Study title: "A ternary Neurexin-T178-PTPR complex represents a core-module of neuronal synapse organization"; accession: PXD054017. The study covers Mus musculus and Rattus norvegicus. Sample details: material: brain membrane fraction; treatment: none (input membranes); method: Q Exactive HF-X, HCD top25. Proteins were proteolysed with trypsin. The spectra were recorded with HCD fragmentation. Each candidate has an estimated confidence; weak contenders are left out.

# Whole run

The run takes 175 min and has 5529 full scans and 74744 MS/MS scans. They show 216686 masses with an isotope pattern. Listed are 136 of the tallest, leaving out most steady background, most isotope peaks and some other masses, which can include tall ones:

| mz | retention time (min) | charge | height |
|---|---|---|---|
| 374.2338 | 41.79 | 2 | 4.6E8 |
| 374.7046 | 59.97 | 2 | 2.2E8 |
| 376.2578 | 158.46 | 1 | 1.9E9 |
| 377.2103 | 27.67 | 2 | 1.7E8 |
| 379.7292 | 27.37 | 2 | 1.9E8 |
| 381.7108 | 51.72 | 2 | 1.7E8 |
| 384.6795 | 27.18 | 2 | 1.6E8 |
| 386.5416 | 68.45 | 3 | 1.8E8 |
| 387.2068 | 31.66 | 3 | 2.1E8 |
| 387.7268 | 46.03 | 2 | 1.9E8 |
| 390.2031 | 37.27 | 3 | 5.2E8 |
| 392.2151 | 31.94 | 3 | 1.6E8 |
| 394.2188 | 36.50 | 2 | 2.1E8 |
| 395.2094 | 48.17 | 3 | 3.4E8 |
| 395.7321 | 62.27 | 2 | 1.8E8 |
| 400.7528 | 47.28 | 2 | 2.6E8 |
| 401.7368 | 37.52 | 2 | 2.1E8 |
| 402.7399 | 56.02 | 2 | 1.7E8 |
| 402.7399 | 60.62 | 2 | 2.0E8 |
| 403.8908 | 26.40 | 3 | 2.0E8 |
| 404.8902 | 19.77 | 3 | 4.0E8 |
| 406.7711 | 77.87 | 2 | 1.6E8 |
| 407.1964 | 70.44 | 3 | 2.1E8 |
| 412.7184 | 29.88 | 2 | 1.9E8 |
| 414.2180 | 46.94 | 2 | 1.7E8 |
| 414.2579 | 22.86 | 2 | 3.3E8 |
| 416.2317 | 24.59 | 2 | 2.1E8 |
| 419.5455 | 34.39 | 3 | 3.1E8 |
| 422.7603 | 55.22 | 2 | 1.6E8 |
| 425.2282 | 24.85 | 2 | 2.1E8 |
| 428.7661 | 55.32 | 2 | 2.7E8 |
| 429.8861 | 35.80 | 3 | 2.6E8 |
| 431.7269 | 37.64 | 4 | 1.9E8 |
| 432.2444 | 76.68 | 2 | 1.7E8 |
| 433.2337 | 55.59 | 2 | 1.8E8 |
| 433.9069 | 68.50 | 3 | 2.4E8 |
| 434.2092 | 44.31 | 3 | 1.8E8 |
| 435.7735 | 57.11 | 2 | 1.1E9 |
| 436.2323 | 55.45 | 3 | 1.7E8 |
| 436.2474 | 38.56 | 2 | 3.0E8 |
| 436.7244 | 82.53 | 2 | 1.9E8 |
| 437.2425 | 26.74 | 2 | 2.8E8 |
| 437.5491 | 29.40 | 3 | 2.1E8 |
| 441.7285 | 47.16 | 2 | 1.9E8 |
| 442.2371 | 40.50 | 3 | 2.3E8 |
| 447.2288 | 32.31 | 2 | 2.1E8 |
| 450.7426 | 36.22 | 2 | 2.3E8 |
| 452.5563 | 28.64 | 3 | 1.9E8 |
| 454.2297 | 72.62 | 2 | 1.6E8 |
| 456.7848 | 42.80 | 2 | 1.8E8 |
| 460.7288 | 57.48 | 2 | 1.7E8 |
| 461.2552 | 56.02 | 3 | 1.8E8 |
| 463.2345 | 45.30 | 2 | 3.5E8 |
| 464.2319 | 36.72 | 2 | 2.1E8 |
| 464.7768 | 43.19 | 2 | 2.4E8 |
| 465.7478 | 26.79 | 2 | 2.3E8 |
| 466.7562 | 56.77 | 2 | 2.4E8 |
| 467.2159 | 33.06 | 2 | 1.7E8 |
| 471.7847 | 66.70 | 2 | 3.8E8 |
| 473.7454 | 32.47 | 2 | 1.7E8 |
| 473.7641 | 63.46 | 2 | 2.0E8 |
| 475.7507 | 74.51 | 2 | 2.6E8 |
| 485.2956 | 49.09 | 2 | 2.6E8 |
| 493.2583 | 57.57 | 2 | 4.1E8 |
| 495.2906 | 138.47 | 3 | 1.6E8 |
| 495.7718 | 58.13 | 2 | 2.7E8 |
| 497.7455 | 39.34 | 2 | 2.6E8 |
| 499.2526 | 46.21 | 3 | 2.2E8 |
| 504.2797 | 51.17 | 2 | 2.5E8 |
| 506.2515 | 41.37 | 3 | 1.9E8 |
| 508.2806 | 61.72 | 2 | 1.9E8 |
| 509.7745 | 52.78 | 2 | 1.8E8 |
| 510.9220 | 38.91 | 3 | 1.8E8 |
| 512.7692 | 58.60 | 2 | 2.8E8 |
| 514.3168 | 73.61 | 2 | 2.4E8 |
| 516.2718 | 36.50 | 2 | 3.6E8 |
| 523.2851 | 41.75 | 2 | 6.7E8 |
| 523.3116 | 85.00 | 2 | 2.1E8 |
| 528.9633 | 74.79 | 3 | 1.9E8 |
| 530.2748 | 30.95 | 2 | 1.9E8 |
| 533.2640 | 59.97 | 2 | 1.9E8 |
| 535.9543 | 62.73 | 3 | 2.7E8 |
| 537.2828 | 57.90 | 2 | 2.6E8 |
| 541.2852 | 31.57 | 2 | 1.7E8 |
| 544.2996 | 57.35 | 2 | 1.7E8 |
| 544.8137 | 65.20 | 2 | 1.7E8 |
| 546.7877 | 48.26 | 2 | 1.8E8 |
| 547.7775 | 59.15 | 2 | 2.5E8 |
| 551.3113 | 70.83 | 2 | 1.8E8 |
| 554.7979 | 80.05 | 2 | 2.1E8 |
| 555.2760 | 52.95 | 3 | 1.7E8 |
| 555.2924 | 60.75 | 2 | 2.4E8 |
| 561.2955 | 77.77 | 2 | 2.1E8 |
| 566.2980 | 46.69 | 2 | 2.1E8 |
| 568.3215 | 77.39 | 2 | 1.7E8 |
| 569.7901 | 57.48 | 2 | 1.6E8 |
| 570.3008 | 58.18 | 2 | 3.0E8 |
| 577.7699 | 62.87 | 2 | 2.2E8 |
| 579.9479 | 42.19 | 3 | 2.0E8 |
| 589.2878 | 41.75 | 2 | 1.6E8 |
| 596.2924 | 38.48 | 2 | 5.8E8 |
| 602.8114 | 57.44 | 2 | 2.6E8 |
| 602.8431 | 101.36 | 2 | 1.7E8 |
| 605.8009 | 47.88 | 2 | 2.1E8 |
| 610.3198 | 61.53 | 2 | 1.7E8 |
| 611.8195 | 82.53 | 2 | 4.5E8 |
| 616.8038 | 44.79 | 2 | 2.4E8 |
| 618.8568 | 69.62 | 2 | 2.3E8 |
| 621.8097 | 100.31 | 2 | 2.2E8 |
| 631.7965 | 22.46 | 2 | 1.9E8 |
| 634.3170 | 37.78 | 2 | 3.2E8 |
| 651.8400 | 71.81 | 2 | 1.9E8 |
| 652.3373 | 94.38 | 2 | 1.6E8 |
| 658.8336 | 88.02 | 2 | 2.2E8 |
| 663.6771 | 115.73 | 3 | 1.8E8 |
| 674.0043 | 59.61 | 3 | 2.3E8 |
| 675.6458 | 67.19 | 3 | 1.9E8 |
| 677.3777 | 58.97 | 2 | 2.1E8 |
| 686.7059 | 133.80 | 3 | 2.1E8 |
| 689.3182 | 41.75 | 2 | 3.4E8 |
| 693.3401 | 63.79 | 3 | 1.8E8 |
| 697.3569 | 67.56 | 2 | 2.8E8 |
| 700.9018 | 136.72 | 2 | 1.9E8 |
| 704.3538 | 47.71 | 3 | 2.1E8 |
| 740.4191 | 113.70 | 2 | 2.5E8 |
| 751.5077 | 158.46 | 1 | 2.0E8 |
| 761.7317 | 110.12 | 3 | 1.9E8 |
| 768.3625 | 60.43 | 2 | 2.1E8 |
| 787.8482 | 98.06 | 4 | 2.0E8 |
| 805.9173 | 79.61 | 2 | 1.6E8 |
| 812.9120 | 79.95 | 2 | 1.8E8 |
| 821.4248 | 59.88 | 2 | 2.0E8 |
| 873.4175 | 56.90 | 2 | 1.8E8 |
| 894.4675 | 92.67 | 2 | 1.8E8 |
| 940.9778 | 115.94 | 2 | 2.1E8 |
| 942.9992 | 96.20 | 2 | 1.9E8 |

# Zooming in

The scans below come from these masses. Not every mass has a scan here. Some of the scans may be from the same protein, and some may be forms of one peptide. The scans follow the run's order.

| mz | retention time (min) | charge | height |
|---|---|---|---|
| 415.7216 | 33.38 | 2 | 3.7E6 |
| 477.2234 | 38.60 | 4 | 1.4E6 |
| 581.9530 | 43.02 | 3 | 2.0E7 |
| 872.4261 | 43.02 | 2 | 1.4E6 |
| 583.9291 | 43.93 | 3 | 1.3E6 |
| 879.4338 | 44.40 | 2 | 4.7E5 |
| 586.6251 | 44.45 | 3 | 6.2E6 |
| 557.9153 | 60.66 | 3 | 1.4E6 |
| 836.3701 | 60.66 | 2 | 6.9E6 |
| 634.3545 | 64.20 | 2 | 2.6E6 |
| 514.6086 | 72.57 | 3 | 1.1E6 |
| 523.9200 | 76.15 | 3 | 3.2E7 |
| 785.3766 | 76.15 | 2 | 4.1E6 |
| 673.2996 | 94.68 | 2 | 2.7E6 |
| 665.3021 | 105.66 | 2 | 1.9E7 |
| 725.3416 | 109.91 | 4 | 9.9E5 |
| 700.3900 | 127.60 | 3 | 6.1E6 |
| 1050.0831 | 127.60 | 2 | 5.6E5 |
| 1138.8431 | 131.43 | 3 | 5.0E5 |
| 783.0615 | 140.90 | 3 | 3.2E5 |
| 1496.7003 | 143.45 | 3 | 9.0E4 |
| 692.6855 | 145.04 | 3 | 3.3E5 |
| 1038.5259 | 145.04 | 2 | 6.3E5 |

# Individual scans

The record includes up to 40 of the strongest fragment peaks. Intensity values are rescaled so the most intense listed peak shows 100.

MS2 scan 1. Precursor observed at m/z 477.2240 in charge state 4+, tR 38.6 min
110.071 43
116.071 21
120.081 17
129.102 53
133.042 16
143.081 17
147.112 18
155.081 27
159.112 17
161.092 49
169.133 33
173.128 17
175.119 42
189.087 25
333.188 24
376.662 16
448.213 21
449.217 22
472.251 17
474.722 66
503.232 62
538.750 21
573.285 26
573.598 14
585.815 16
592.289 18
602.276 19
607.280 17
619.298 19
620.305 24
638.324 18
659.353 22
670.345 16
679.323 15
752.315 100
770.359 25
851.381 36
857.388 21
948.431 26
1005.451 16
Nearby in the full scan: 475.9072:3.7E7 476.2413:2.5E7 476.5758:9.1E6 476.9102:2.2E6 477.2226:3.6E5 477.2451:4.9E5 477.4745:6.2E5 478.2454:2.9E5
Call: TSIRDPC[Carbamidomethyl]AGPVC[Carbamidomethyl]D[Methyl]C[Carbamidomethyl]KR (0.45) or TSIRDPC[Carbamidomethyl]AGPVC[Carbamidomethyl]DC[Carbamidomethyl]K[Methyl]R (0.40)
Too few site-determining ions to place the modification firmly.
Protein: Voltage-dependent calcium channel subunit alpha-2/delta-1 (Cacna2d1, O08532)
Labelled peaks for the first candidate: 133.04 is Imm-C(cam) | 155.08 is internal GP | 161.09 is a2 | 175.12 is y1 | 189.09 is b2 | 376.66 is y5^2 | 472.25 is internal SIRD | 474.72 is y7^2 | 503.23 is y8^2 | 538.75 is y9^2 | 592.29 is y4 | 602.28 is y15^3 | 670.35 is b6 | 752.32 is y5 | 851.38 is y6 | 857.39 is b15-18^2 | 948.43 is y7 | 1005.45 is y8

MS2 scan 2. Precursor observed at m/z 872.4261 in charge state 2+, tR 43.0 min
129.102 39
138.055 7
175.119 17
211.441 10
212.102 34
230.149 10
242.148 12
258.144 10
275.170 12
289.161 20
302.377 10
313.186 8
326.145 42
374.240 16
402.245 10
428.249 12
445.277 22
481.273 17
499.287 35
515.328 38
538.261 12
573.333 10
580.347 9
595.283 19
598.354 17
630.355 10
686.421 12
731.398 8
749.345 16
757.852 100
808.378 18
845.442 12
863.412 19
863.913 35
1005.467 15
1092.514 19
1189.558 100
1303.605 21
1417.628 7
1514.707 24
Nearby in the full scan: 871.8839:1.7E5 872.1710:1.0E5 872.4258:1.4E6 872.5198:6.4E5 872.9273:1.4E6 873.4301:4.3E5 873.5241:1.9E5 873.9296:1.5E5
Call: KTPNNPSC[Carbamidomethyl]NTDLINR (0.99)
Protein: Voltage-dependent calcium channel subunit alpha-2/delta-1 (Cacna2d1, O08532)
Labelled peaks: 175.12 is y1 | 212.10 is internal PN | 230.15 is b2 | 289.16 is y2 | 326.15 is internal PNN | 402.25 is y3 | 515.33 is y4 | 538.26 is b5-17 | 595.28 is y10^2 | 630.36 is y5 | 731.40 is y6 | 749.35 is y13-17^2 | 757.85 is y13^2 | 808.38 is y14^2 | 845.44 is y7 | 863.41 is prec-18^2 | 863.91 is prec-17^2 | 1005.47 is y8 | 1092.51 is y9 | 1189.56 is y10 | 1303.61 is y11 | 1417.63 is y12 | 1514.71 is y13

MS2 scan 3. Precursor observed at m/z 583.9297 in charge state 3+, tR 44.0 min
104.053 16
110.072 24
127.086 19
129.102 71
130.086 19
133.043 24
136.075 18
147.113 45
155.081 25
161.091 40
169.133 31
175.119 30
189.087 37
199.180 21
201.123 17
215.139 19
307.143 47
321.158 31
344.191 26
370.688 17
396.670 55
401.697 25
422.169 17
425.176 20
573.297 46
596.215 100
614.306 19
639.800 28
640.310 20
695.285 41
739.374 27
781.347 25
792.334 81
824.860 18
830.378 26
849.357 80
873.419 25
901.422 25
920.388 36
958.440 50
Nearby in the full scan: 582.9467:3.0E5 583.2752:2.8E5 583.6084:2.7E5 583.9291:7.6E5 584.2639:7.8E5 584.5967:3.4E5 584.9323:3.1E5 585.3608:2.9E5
Call: TSIRDPC[Carbamidomethyl]AGPVC[Carbamidomethyl]DC[Propionamide]K (0.90)
Protein: Voltage-dependent calcium channel subunit alpha-2/delta-1 (Cacna2d1, O08532)
Labelled peaks: 127.09 is internal GP-28 | 129.10 is y1-18 | 130.09 is y1-17 | 133.04 is Imm-C(cam) | 147.11 is y1 | 155.08 is internal GP | 161.09 is a2 | 189.09 is b2 | 201.12 is internal SI | 321.16 is y2 | 396.67 is y6^2 | 425.18 is y7^2 | 573.30 is b5 | 596.22 is y4 | 695.29 is y5 | 781.35 is y13^2 | 792.33 is y6 | 824.86 is y14^2 | 830.38 is b7 | 849.36 is y7 | 873.42 is a8 | 901.42 is b8 | 920.39 is y8 | 958.44 is b9

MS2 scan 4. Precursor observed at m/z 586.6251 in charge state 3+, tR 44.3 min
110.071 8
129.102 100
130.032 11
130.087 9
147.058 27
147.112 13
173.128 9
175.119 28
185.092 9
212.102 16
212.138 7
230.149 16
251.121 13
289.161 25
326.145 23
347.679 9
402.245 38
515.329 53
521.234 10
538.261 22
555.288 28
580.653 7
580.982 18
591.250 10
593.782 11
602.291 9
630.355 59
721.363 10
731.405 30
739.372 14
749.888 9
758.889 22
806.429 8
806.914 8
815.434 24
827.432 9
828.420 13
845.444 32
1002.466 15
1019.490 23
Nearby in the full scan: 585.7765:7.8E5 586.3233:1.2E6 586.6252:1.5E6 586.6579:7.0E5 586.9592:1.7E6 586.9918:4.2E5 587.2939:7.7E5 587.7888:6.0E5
Relative to scan 2, this peptide measures about 14.02 Da heavier. Shared peaks include that scan's b2, y1, y2, y3, y4, y5, y6 and y7. Shifted by that mass, divided by the ion's charge: scan 2's y8 to 1019.49, y10^2 to 602.29.
Call: KTPNNPSC[Propionamide]NTDLINR (0.90)
Protein: Voltage-dependent calcium channel subunit alpha-2/delta-1 (Cacna2d1, O08532)
Labelled peaks: 175.12 is y1 | 185.09 is internal PS | 212.10 is internal PN | 212.14 is b2-18 | 230.15 is b2 | 289.16 is y2 | 326.15 is internal PNN | 402.25 is y3 | 515.33 is y4 | 538.26 is b5-17 | 555.29 is b5 | 593.78 is y10-17^2 | 602.29 is y10^2 | 630.36 is y5 | 721.36 is b7-18 | 731.41 is y6 | 739.37 is b7 | 827.43 is y7-18 | 828.42 is y7-17 | 845.44 is y7 | 1002.47 is y8-17 | 1019.49 is y8

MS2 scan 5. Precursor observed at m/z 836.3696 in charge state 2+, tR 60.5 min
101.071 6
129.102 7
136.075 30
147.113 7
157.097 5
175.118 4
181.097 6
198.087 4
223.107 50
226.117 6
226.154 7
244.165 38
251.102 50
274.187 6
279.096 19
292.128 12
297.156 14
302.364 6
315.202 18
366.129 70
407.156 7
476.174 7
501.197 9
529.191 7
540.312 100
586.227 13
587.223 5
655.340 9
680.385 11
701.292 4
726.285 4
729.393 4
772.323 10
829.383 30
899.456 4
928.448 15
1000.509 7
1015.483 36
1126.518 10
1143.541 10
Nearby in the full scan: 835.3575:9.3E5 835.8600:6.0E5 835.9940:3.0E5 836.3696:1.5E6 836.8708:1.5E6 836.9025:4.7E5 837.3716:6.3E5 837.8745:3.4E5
Call: SYDYQSVC[Propionamide]DPGAAPK (0.90)
Protein: Voltage-dependent calcium channel subunit alpha-2/delta-1 (Cacna2d1, O08532)
Labelled peaks: 101.07 is Imm-Q | 129.10 is y1-18 | 136.08 is Imm-Y | 147.11 is y1 | 223.11 is a2 | 226.12 is internal PGA | 226.15 is y2-18 | 244.17 is y2 | 251.10 is b2 | 279.10 is internal YD | 292.13 is internal YQ | 297.16 is internal PGAA | 315.20 is y3 | 366.13 is b3 | 407.16 is internal DYQ | 476.17 is internal SVC[Propionamide]D | 501.20 is a4 | 529.19 is b4 | 540.31 is y6 | 655.34 is y7 | 829.38 is y8 | 928.45 is y9 | 1015.48 is y10 | 1126.52 is y11-17 | 1143.54 is y11

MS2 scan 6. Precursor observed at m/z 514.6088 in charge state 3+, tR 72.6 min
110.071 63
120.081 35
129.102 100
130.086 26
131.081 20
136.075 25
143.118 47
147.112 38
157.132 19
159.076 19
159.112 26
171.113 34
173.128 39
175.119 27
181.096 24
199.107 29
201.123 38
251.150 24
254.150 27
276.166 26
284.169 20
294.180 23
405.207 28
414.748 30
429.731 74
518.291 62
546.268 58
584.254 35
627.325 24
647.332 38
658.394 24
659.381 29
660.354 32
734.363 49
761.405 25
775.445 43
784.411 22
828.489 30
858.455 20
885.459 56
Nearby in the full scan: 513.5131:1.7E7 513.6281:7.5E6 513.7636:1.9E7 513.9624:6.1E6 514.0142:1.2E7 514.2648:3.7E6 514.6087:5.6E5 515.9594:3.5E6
Call: GTIANSLTC[Carbamidomethyl]VQLHK (0.90)
Protein: Disco interacting protein 2 homolog C (Dip2c, E9PWR4)
Labelled peaks: 110.07 is Imm-H | 129.10 is y1-18 | 130.09 is y1-17 | 131.08 is a2 | 147.11 is y1 | 159.08 is b2 | 254.15 is b3-18 | 284.17 is y2 | 784.41 is y6 | 885.46 is y7

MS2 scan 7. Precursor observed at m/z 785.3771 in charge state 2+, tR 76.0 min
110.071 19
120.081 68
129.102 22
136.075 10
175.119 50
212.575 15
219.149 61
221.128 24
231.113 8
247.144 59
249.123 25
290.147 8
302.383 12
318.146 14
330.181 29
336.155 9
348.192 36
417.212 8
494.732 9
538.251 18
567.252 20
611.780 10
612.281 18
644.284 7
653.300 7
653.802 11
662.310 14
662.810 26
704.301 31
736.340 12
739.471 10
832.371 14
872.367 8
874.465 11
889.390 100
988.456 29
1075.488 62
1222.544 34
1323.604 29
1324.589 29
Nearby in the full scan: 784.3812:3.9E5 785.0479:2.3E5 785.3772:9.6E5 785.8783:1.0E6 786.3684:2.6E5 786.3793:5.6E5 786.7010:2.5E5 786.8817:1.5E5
Call: VFTFSVGQHNYDR (0.99)
Protein: Voltage-dependent calcium channel subunit alpha-2/delta-1 (Cacna2d1, O08532)
Labelled peaks: 110.07 is Imm-H | 120.08 is Imm-F | 136.08 is Imm-Y | 175.12 is y1 | 219.15 is a2 | 221.13 is internal FT-28 | 231.11 is internal FT-18 | 247.14 is b2 | 249.12 is internal FT | 290.15 is y2 | 318.15 is internal TFS-18 | 330.18 is b3-18 | 336.16 is internal TFS | 348.19 is b3 | 494.73 is y8^2 | 538.25 is y9^2 | 567.25 is y4 | 611.78 is y10^2 | 653.30 is y11-18^2 | 653.80 is y11-17^2 | 662.31 is y11^2 | 704.30 is y5 | 832.37 is y6 | 872.37 is y7-17 | 889.39 is y7 | 988.46 is y8 | 1075.49 is y9 | 1222.54 is y10 | 1323.60 is y11 | 1324.59 is y11 13C

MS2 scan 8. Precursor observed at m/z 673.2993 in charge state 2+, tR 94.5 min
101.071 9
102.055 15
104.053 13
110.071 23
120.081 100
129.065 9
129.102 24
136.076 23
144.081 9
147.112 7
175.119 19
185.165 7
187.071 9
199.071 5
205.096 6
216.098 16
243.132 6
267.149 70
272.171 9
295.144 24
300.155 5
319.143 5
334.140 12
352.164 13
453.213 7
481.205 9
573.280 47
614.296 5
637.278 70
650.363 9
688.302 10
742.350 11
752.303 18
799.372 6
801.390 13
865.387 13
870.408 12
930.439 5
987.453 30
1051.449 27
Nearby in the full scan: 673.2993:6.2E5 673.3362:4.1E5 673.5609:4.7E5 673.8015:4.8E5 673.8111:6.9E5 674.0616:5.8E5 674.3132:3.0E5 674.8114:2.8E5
Call: FFGEIDPSMM[Oxidation]R (0.50) or FFGEIDPSM[Oxidation]MR (0.50)
Too few site-determining ions to place the modification firmly.
Protein: Voltage-dependent calcium channel subunit alpha-2/delta-1 (Cacna2d1, O08532)
Labelled peaks for the first candidate: 102.06 is Imm-E | 104.05 is Imm-M | 120.08 is Imm-F | 175.12 is y1 | 187.07 is internal GE | 205.10 is internal FG | 243.13 is internal EI | 267.15 is a2 | 295.14 is b2 | 300.16 is internal GEI | 319.14 is y5^2 | 334.14 is internal FGE | 352.16 is b3 | 453.21 is a4 | 481.21 is b4 | 573.28 is y5-64 | 637.28 is y5 | 688.30 is y6-64 | 752.30 is y6 | 801.39 is y7-64 | 865.39 is y7 | 930.44 is y8-64 | 987.45 is y9-64 | 1051.45 is y9

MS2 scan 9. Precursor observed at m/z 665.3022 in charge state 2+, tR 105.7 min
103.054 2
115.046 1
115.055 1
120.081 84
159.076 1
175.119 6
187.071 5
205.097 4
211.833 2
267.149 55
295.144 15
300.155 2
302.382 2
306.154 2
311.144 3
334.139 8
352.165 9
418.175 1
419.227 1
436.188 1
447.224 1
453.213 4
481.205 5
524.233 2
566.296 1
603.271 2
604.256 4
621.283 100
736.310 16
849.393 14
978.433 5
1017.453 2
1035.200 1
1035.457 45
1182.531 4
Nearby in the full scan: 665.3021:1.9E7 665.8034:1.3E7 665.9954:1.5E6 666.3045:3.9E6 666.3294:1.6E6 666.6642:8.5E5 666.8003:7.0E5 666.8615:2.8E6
Call: FFGEIDPSMMR (0.99)
Protein: Voltage-dependent calcium channel subunit alpha-2/delta-1 (Cacna2d1, O08532)
Labelled peaks: 120.08 is Imm-F | 159.08 is internal GE-28 | 175.12 is y1 | 187.07 is internal GE | 205.10 is internal FG | 267.15 is a2 | 295.14 is b2 | 300.16 is internal GEI | 311.14 is y5^2 | 334.14 is internal FGE | 352.17 is b3 | 447.22 is internal FGEI | 453.21 is a4 | 481.21 is b4 | 524.23 is y4 | 603.27 is y5-18 | 604.26 is y5-17 | 621.28 is y5 | 736.31 is y6 | 849.39 is y7 | 978.43 is y8 | 1017.45 is y9-18 | 1035.46 is y9 | 1182.53 is y10

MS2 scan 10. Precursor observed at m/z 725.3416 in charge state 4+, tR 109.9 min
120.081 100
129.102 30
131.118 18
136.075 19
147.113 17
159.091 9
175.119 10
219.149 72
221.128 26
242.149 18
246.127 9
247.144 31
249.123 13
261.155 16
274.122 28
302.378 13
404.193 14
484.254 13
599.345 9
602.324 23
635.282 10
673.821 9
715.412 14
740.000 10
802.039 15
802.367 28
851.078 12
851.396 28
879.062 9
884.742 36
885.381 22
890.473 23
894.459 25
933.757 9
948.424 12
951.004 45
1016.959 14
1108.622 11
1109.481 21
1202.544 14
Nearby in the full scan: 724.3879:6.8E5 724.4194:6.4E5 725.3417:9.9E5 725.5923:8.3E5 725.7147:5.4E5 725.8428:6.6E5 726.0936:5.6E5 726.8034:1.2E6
Call: VFTFSVGQHNYDRGPIQWMAC[Carbamidomethyl]E[Methyl]NK (0.35)
Protein: Voltage-dependent calcium channel subunit alpha-2/delta-1 (Cacna2d1, O08532), if the peptide is right
Labelled peaks: 120.08 is Imm-F | 129.10 is y1-18 | 136.08 is Imm-Y | 147.11 is y1 | 159.09 is Imm-W | 219.15 is a2 | 221.13 is internal FT-28 | 242.15 is internal IQ | 247.14 is b2 | 249.12 is internal FT | 261.16 is y2 | 635.28 is y5 | 740.00 is y18^3 | 802.04 is y20^3 | 802.37 is y20^3 13C | 884.74 is y22^3 | 933.76 is y23^3 | 948.42 is y15^2 | 1016.96 is y16^2 | 1109.48 is y18^2 | 1202.54 is y20^2

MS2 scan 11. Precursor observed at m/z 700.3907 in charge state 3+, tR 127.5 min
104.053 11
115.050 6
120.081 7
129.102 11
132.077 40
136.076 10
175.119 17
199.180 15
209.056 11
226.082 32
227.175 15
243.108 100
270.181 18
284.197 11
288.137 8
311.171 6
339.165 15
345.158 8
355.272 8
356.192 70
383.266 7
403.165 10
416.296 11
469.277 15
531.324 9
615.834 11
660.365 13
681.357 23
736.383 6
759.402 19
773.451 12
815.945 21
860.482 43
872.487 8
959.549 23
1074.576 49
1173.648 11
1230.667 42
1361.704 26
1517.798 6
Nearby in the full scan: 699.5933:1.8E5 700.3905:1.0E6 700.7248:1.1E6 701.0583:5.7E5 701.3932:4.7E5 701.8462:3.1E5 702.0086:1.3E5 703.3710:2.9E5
Call: NQLILGVMGVDVSLEDIKR (0.99)
Protein: Voltage-dependent calcium channel subunit alpha-2/delta-1 (Cacna2d1, O08532)
Labelled peaks: 104.05 is Imm-M | 175.12 is y1 | 199.18 is internal LI-28 | 226.08 is b2-17 | 227.18 is internal LI | 243.11 is b2 | 270.18 is internal LGV | 284.20 is internal ILG | 288.14 is internal GVM | 339.17 is b3-17 | 345.16 is internal GVMG | 356.19 is b3 | 383.27 is internal ILGV | 403.17 is internal MGVD | 416.30 is y3 | 469.28 is b4 | 531.32 is y4 | 615.83 is y11^2 | 660.37 is y5 | 681.36 is y12^2 | 759.40 is y14^2 | 773.45 is y6 | 815.95 is y15^2 | 860.48 is y7 | 872.49 is y16^2 | 959.55 is y8 | 1074.58 is y9 | 1173.65 is y10 | 1230.67 is y11 | 1361.70 is y12 | 1517.80 is y14

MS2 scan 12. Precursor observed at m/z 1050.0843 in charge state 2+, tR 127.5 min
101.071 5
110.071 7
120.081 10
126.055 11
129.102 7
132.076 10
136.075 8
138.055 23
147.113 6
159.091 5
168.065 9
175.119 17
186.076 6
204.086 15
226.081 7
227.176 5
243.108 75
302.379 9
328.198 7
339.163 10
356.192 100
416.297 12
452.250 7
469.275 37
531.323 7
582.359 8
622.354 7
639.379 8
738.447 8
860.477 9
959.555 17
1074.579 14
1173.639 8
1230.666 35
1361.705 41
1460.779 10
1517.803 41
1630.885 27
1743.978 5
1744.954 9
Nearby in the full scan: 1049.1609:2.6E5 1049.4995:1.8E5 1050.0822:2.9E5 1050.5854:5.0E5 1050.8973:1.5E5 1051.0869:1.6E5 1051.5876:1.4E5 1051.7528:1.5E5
Same neutral mass as scan 11, in a different charge state and at about the same time. Shared peaks include scan 11's y4, y7, y8, y9, y10, y11, y12 and y14.
Call: NQLILGVMGVDVSLEDIKR (0.99)
Protein: Voltage-dependent calcium channel subunit alpha-2/delta-1 (Cacna2d1, O08532)
Labelled peaks: 101.07 is Imm-Q | 175.12 is y1 | 226.08 is b2-17 | 227.18 is internal LI | 243.11 is b2 | 328.20 is a3 | 339.16 is b3-17 | 356.19 is b3 | 416.30 is y3 | 452.25 is b4-17 | 469.28 is b4 | 531.32 is y4 | 582.36 is b5 | 622.35 is b6-17 | 639.38 is b6 | 738.45 is b7 | 860.48 is y7 | 959.56 is y8 | 1074.58 is y9 | 1173.64 is y10 | 1230.67 is y11 | 1361.71 is y12 | 1460.78 is y13 | 1517.80 is y14 | 1630.89 is y15 | 1743.98 is y16 | 1744.95 is y16 13C

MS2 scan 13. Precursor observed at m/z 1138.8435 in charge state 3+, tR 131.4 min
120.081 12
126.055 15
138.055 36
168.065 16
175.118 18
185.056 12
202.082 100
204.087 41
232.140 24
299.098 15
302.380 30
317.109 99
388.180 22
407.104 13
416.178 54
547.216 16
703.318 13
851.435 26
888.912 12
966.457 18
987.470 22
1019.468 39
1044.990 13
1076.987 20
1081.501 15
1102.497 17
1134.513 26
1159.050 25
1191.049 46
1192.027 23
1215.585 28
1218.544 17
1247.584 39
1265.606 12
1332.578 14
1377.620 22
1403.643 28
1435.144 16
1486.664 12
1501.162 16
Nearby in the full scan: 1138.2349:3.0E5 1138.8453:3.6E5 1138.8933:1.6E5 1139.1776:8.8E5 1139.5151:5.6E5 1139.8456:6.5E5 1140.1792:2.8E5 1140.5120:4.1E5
Call: NSDVMDC[Carbamidomethyl]VILDDGGFLLM[Oxidation]ANHDDYTNQIGR (0.99)
Protein: Voltage-dependent calcium channel subunit alpha-2/delta-1 (Cacna2d1, O08532)
Labelled peaks: 120.08 is Imm-F | 175.12 is y1 | 185.06 is b2-17 | 202.08 is b2 | 232.14 is y2 | 299.10 is b3-18 | 317.11 is b3 | 388.18 is a4 | 407.10 is internal MDC[Carbamidomethyl] | 416.18 is b4 | 547.22 is b5 | 851.44 is y7 | 888.91 is y15^2 | 966.46 is y8 | 987.47 is y18-64^2 | 1019.47 is y18^2 | 1044.99 is y19-64^2 | 1076.99 is y19^2 | 1081.50 is y9 | 1102.50 is y20-64^2 | 1134.51 is y20^2 | 1159.05 is y21-64^2 | 1191.05 is y21^2 | 1215.59 is y22-64^2 | 1218.54 is y10 | 1247.58 is y22^2 | 1332.58 is y11 | 1403.64 is y12 | 1486.66 is y13-64

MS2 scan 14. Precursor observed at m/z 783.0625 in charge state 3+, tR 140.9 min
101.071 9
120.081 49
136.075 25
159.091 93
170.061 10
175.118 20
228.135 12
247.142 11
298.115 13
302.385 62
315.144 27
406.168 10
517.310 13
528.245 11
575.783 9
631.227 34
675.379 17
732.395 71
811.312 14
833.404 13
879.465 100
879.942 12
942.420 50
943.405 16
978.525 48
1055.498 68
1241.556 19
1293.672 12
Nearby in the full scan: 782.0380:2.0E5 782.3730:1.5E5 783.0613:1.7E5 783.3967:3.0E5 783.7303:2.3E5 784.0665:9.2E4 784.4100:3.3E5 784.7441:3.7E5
Call: N[Deamidated]RDEDPTLLWQVFGSATGLAR (0.90)
Protein: Voltage-dependent calcium channel subunit alpha-2/delta-1 (Cacna2d1, O08532)
Labelled peaks: 101.07 is Imm-Q | 120.08 is Imm-F | 159.09 is Imm-W | 175.12 is y1 | 228.14 is internal QV | 247.14 is internal VF | 315.14 is internal WQ | 406.17 is b7-18^2 | 517.31 is y5 | 528.25 is b9^2 | 631.23 is b5 | 675.38 is y7 | 732.40 is y8 | 811.31 is b7-18 | 879.47 is y9 | 942.42 is b8 | 978.53 is y10 | 1055.50 is b9 | 1241.56 is b10

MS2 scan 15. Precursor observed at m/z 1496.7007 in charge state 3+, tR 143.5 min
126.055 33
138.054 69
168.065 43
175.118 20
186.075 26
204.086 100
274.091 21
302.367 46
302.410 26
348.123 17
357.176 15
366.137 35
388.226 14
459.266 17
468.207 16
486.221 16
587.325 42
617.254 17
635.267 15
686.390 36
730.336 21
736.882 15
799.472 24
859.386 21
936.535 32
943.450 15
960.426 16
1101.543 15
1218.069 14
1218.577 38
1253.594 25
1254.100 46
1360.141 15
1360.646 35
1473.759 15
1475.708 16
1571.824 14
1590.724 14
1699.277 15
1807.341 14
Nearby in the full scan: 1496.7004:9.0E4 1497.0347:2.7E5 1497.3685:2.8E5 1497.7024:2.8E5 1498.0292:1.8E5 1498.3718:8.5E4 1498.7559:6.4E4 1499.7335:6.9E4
Call: no reliable match

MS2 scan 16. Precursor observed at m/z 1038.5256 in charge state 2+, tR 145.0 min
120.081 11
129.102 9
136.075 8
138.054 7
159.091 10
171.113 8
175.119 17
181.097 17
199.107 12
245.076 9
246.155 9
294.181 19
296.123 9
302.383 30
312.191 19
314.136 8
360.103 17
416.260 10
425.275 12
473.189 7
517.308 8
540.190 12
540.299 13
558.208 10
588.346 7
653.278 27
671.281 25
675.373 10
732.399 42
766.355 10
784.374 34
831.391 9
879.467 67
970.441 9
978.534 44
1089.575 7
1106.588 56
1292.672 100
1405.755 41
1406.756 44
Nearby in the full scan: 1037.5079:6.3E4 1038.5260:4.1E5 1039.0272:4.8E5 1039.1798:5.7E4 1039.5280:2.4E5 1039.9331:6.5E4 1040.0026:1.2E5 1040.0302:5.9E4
Compared with scan 14, the neutral mass is about 271.13 Da lighter. Shared peaks include that scan's y1, y5, y7, y8, y9 and y10. Moved by the same mass: scan 14's b5 to 360.10 (b3 here), b8 to 671.28 (b6 here), b9 to 784.37 (b7 here), b10 to 970.44 (b8 here).
Call: DEDPTLLWQVFGSATGLAR (0.99)
Protein: Voltage-dependent calcium channel subunit alpha-2/delta-1 (Cacna2d1, O08532)
Labelled peaks: 120.08 is Imm-F | 159.09 is Imm-W | 171.11 is internal GL | 175.12 is y1 | 181.10 is internal PT-18 | 199.11 is internal PT | 245.08 is b2 | 246.16 is y2 | 294.18 is internal PTL-18 | 296.12 is internal DPT-18 | 312.19 is internal PTL | 314.14 is internal DPT | 360.10 is b3 | 416.26 is y4 | 425.28 is internal PTLL | 517.31 is y5 | 540.19 is b5-18 | 558.21 is b5 | 588.35 is y6 | 653.28 is b6-18 | 671.28 is b6 | 675.37 is y7 | 732.40 is y8 | 766.36 is b7-18 | 784.37 is b7 | 879.47 is y9 | 970.44 is b8 | 978.53 is y10 | 1089.58 is y11-17 | 1106.59 is y11 | 1292.67 is y12 | 1405.76 is y13 | 1406.76 is y13 13C

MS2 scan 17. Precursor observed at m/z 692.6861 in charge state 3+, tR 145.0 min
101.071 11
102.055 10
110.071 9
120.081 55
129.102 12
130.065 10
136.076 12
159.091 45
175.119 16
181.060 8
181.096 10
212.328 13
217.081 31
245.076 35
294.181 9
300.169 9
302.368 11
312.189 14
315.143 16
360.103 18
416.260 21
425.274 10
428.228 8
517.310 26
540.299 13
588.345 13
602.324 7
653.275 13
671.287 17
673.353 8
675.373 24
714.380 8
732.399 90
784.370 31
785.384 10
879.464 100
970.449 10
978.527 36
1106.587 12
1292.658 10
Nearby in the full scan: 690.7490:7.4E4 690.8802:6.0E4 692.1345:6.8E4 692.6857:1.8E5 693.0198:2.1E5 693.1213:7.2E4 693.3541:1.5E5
Same neutral mass as scan 16, at another charge and at about the same time. Shared peaks include scan 16's y5, y6, y7, y8, y9, y10, y11 and y12.
Call: DEDPTLLWQVFGSATGLAR (0.99)
Protein: Voltage-dependent calcium channel subunit alpha-2/delta-1 (Cacna2d1, O08532)
Labelled peaks: 101.07 is Imm-Q | 102.06 is Imm-E | 120.08 is Imm-F | 159.09 is Imm-W | 175.12 is y1 | 217.08 is a2 | 245.08 is b2 | 294.18 is internal PTL-18 | 300.17 is internal LW | 312.19 is internal PTL | 315.14 is internal WQ | 360.10 is b3 | 416.26 is y4 | 425.27 is internal PTLL | 428.23 is internal LWQ | 517.31 is y5 | 588.35 is y6 | 653.28 is b6-18 | 671.29 is b6 | 675.37 is y7 | 714.38 is y8-18 | 732.40 is y8 | 784.37 is b7 | 785.38 is b7 13C | 879.46 is y9 | 970.45 is b8 | 978.53 is y10 | 1106.59 is y11 | 1292.66 is y12

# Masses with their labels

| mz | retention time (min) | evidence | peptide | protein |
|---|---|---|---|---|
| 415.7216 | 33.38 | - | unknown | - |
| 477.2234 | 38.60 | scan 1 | TSIRDPC[Carbamidomethyl]AGPVC[Carbamidomethyl]D[Methyl]C[Carbamidomethyl]KR (site uncertain) | Cacna2d1 |
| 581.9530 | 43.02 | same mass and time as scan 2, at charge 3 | KTPNNPSC[Carbamidomethyl]NTDLINR | Cacna2d1 |
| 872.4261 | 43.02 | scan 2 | KTPNNPSC[Carbamidomethyl]NTDLINR | Cacna2d1 |
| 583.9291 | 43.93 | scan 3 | TSIRDPC[Carbamidomethyl]AGPVC[Carbamidomethyl]DC[Propionamide]K | Cacna2d1 |
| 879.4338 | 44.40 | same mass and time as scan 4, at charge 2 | KTPNNPSC[Propionamide]NTDLINR | Cacna2d1 |
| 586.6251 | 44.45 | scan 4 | KTPNNPSC[Propionamide]NTDLINR | Cacna2d1 |
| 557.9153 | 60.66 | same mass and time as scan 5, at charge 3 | SYDYQSVC[Propionamide]DPGAAPK | Cacna2d1 |
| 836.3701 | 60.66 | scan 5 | SYDYQSVC[Propionamide]DPGAAPK | Cacna2d1 |
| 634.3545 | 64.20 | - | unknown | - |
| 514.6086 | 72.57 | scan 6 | GTIANSLTC[Carbamidomethyl]VQLHK | Dip2c |
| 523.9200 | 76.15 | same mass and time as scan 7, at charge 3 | VFTFSVGQHNYDR | Cacna2d1 |
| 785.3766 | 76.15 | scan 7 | VFTFSVGQHNYDR | Cacna2d1 |
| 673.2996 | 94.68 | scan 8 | FFGEIDPSMM[Oxidation]R (site uncertain) | Cacna2d1 |
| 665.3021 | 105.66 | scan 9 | FFGEIDPSMMR | Cacna2d1 |
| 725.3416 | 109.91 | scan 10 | VFTFSVGQHNYDRGPIQWMAC[Carbamidomethyl]E[Methyl]NK (only a guess) | Cacna2d1, if the peptide is right |
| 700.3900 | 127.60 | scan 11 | NQLILGVMGVDVSLEDIKR | Cacna2d1 |
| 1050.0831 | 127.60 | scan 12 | NQLILGVMGVDVSLEDIKR | Cacna2d1 |
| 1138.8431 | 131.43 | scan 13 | NSDVMDC[Carbamidomethyl]VILDDGGFLLM[Oxidation]ANHDDYTNQIGR | Cacna2d1 |
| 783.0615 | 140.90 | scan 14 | N[Deamidated]RDEDPTLLWQVFGSATGLAR | Cacna2d1 |
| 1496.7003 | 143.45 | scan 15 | unknown | - |
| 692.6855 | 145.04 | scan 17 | DEDPTLLWQVFGSATGLAR | Cacna2d1 |
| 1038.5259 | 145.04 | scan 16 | DEDPTLLWQVFGSATGLAR | Cacna2d1 |

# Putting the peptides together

- Scans 1, 2, 3, 4, 5, 7, 8, 9, 11, 12, 13, 14, 16 and 17: 10 peptides of Voltage-dependent calcium channel subunit alpha-2/delta-1 (Cacna2d1, O08532). These scans cover residues 196-216, 384-396, 481-499, 690-704, 828-884 and 897-911 of its 1103 residues. Scan 10 may belong here too.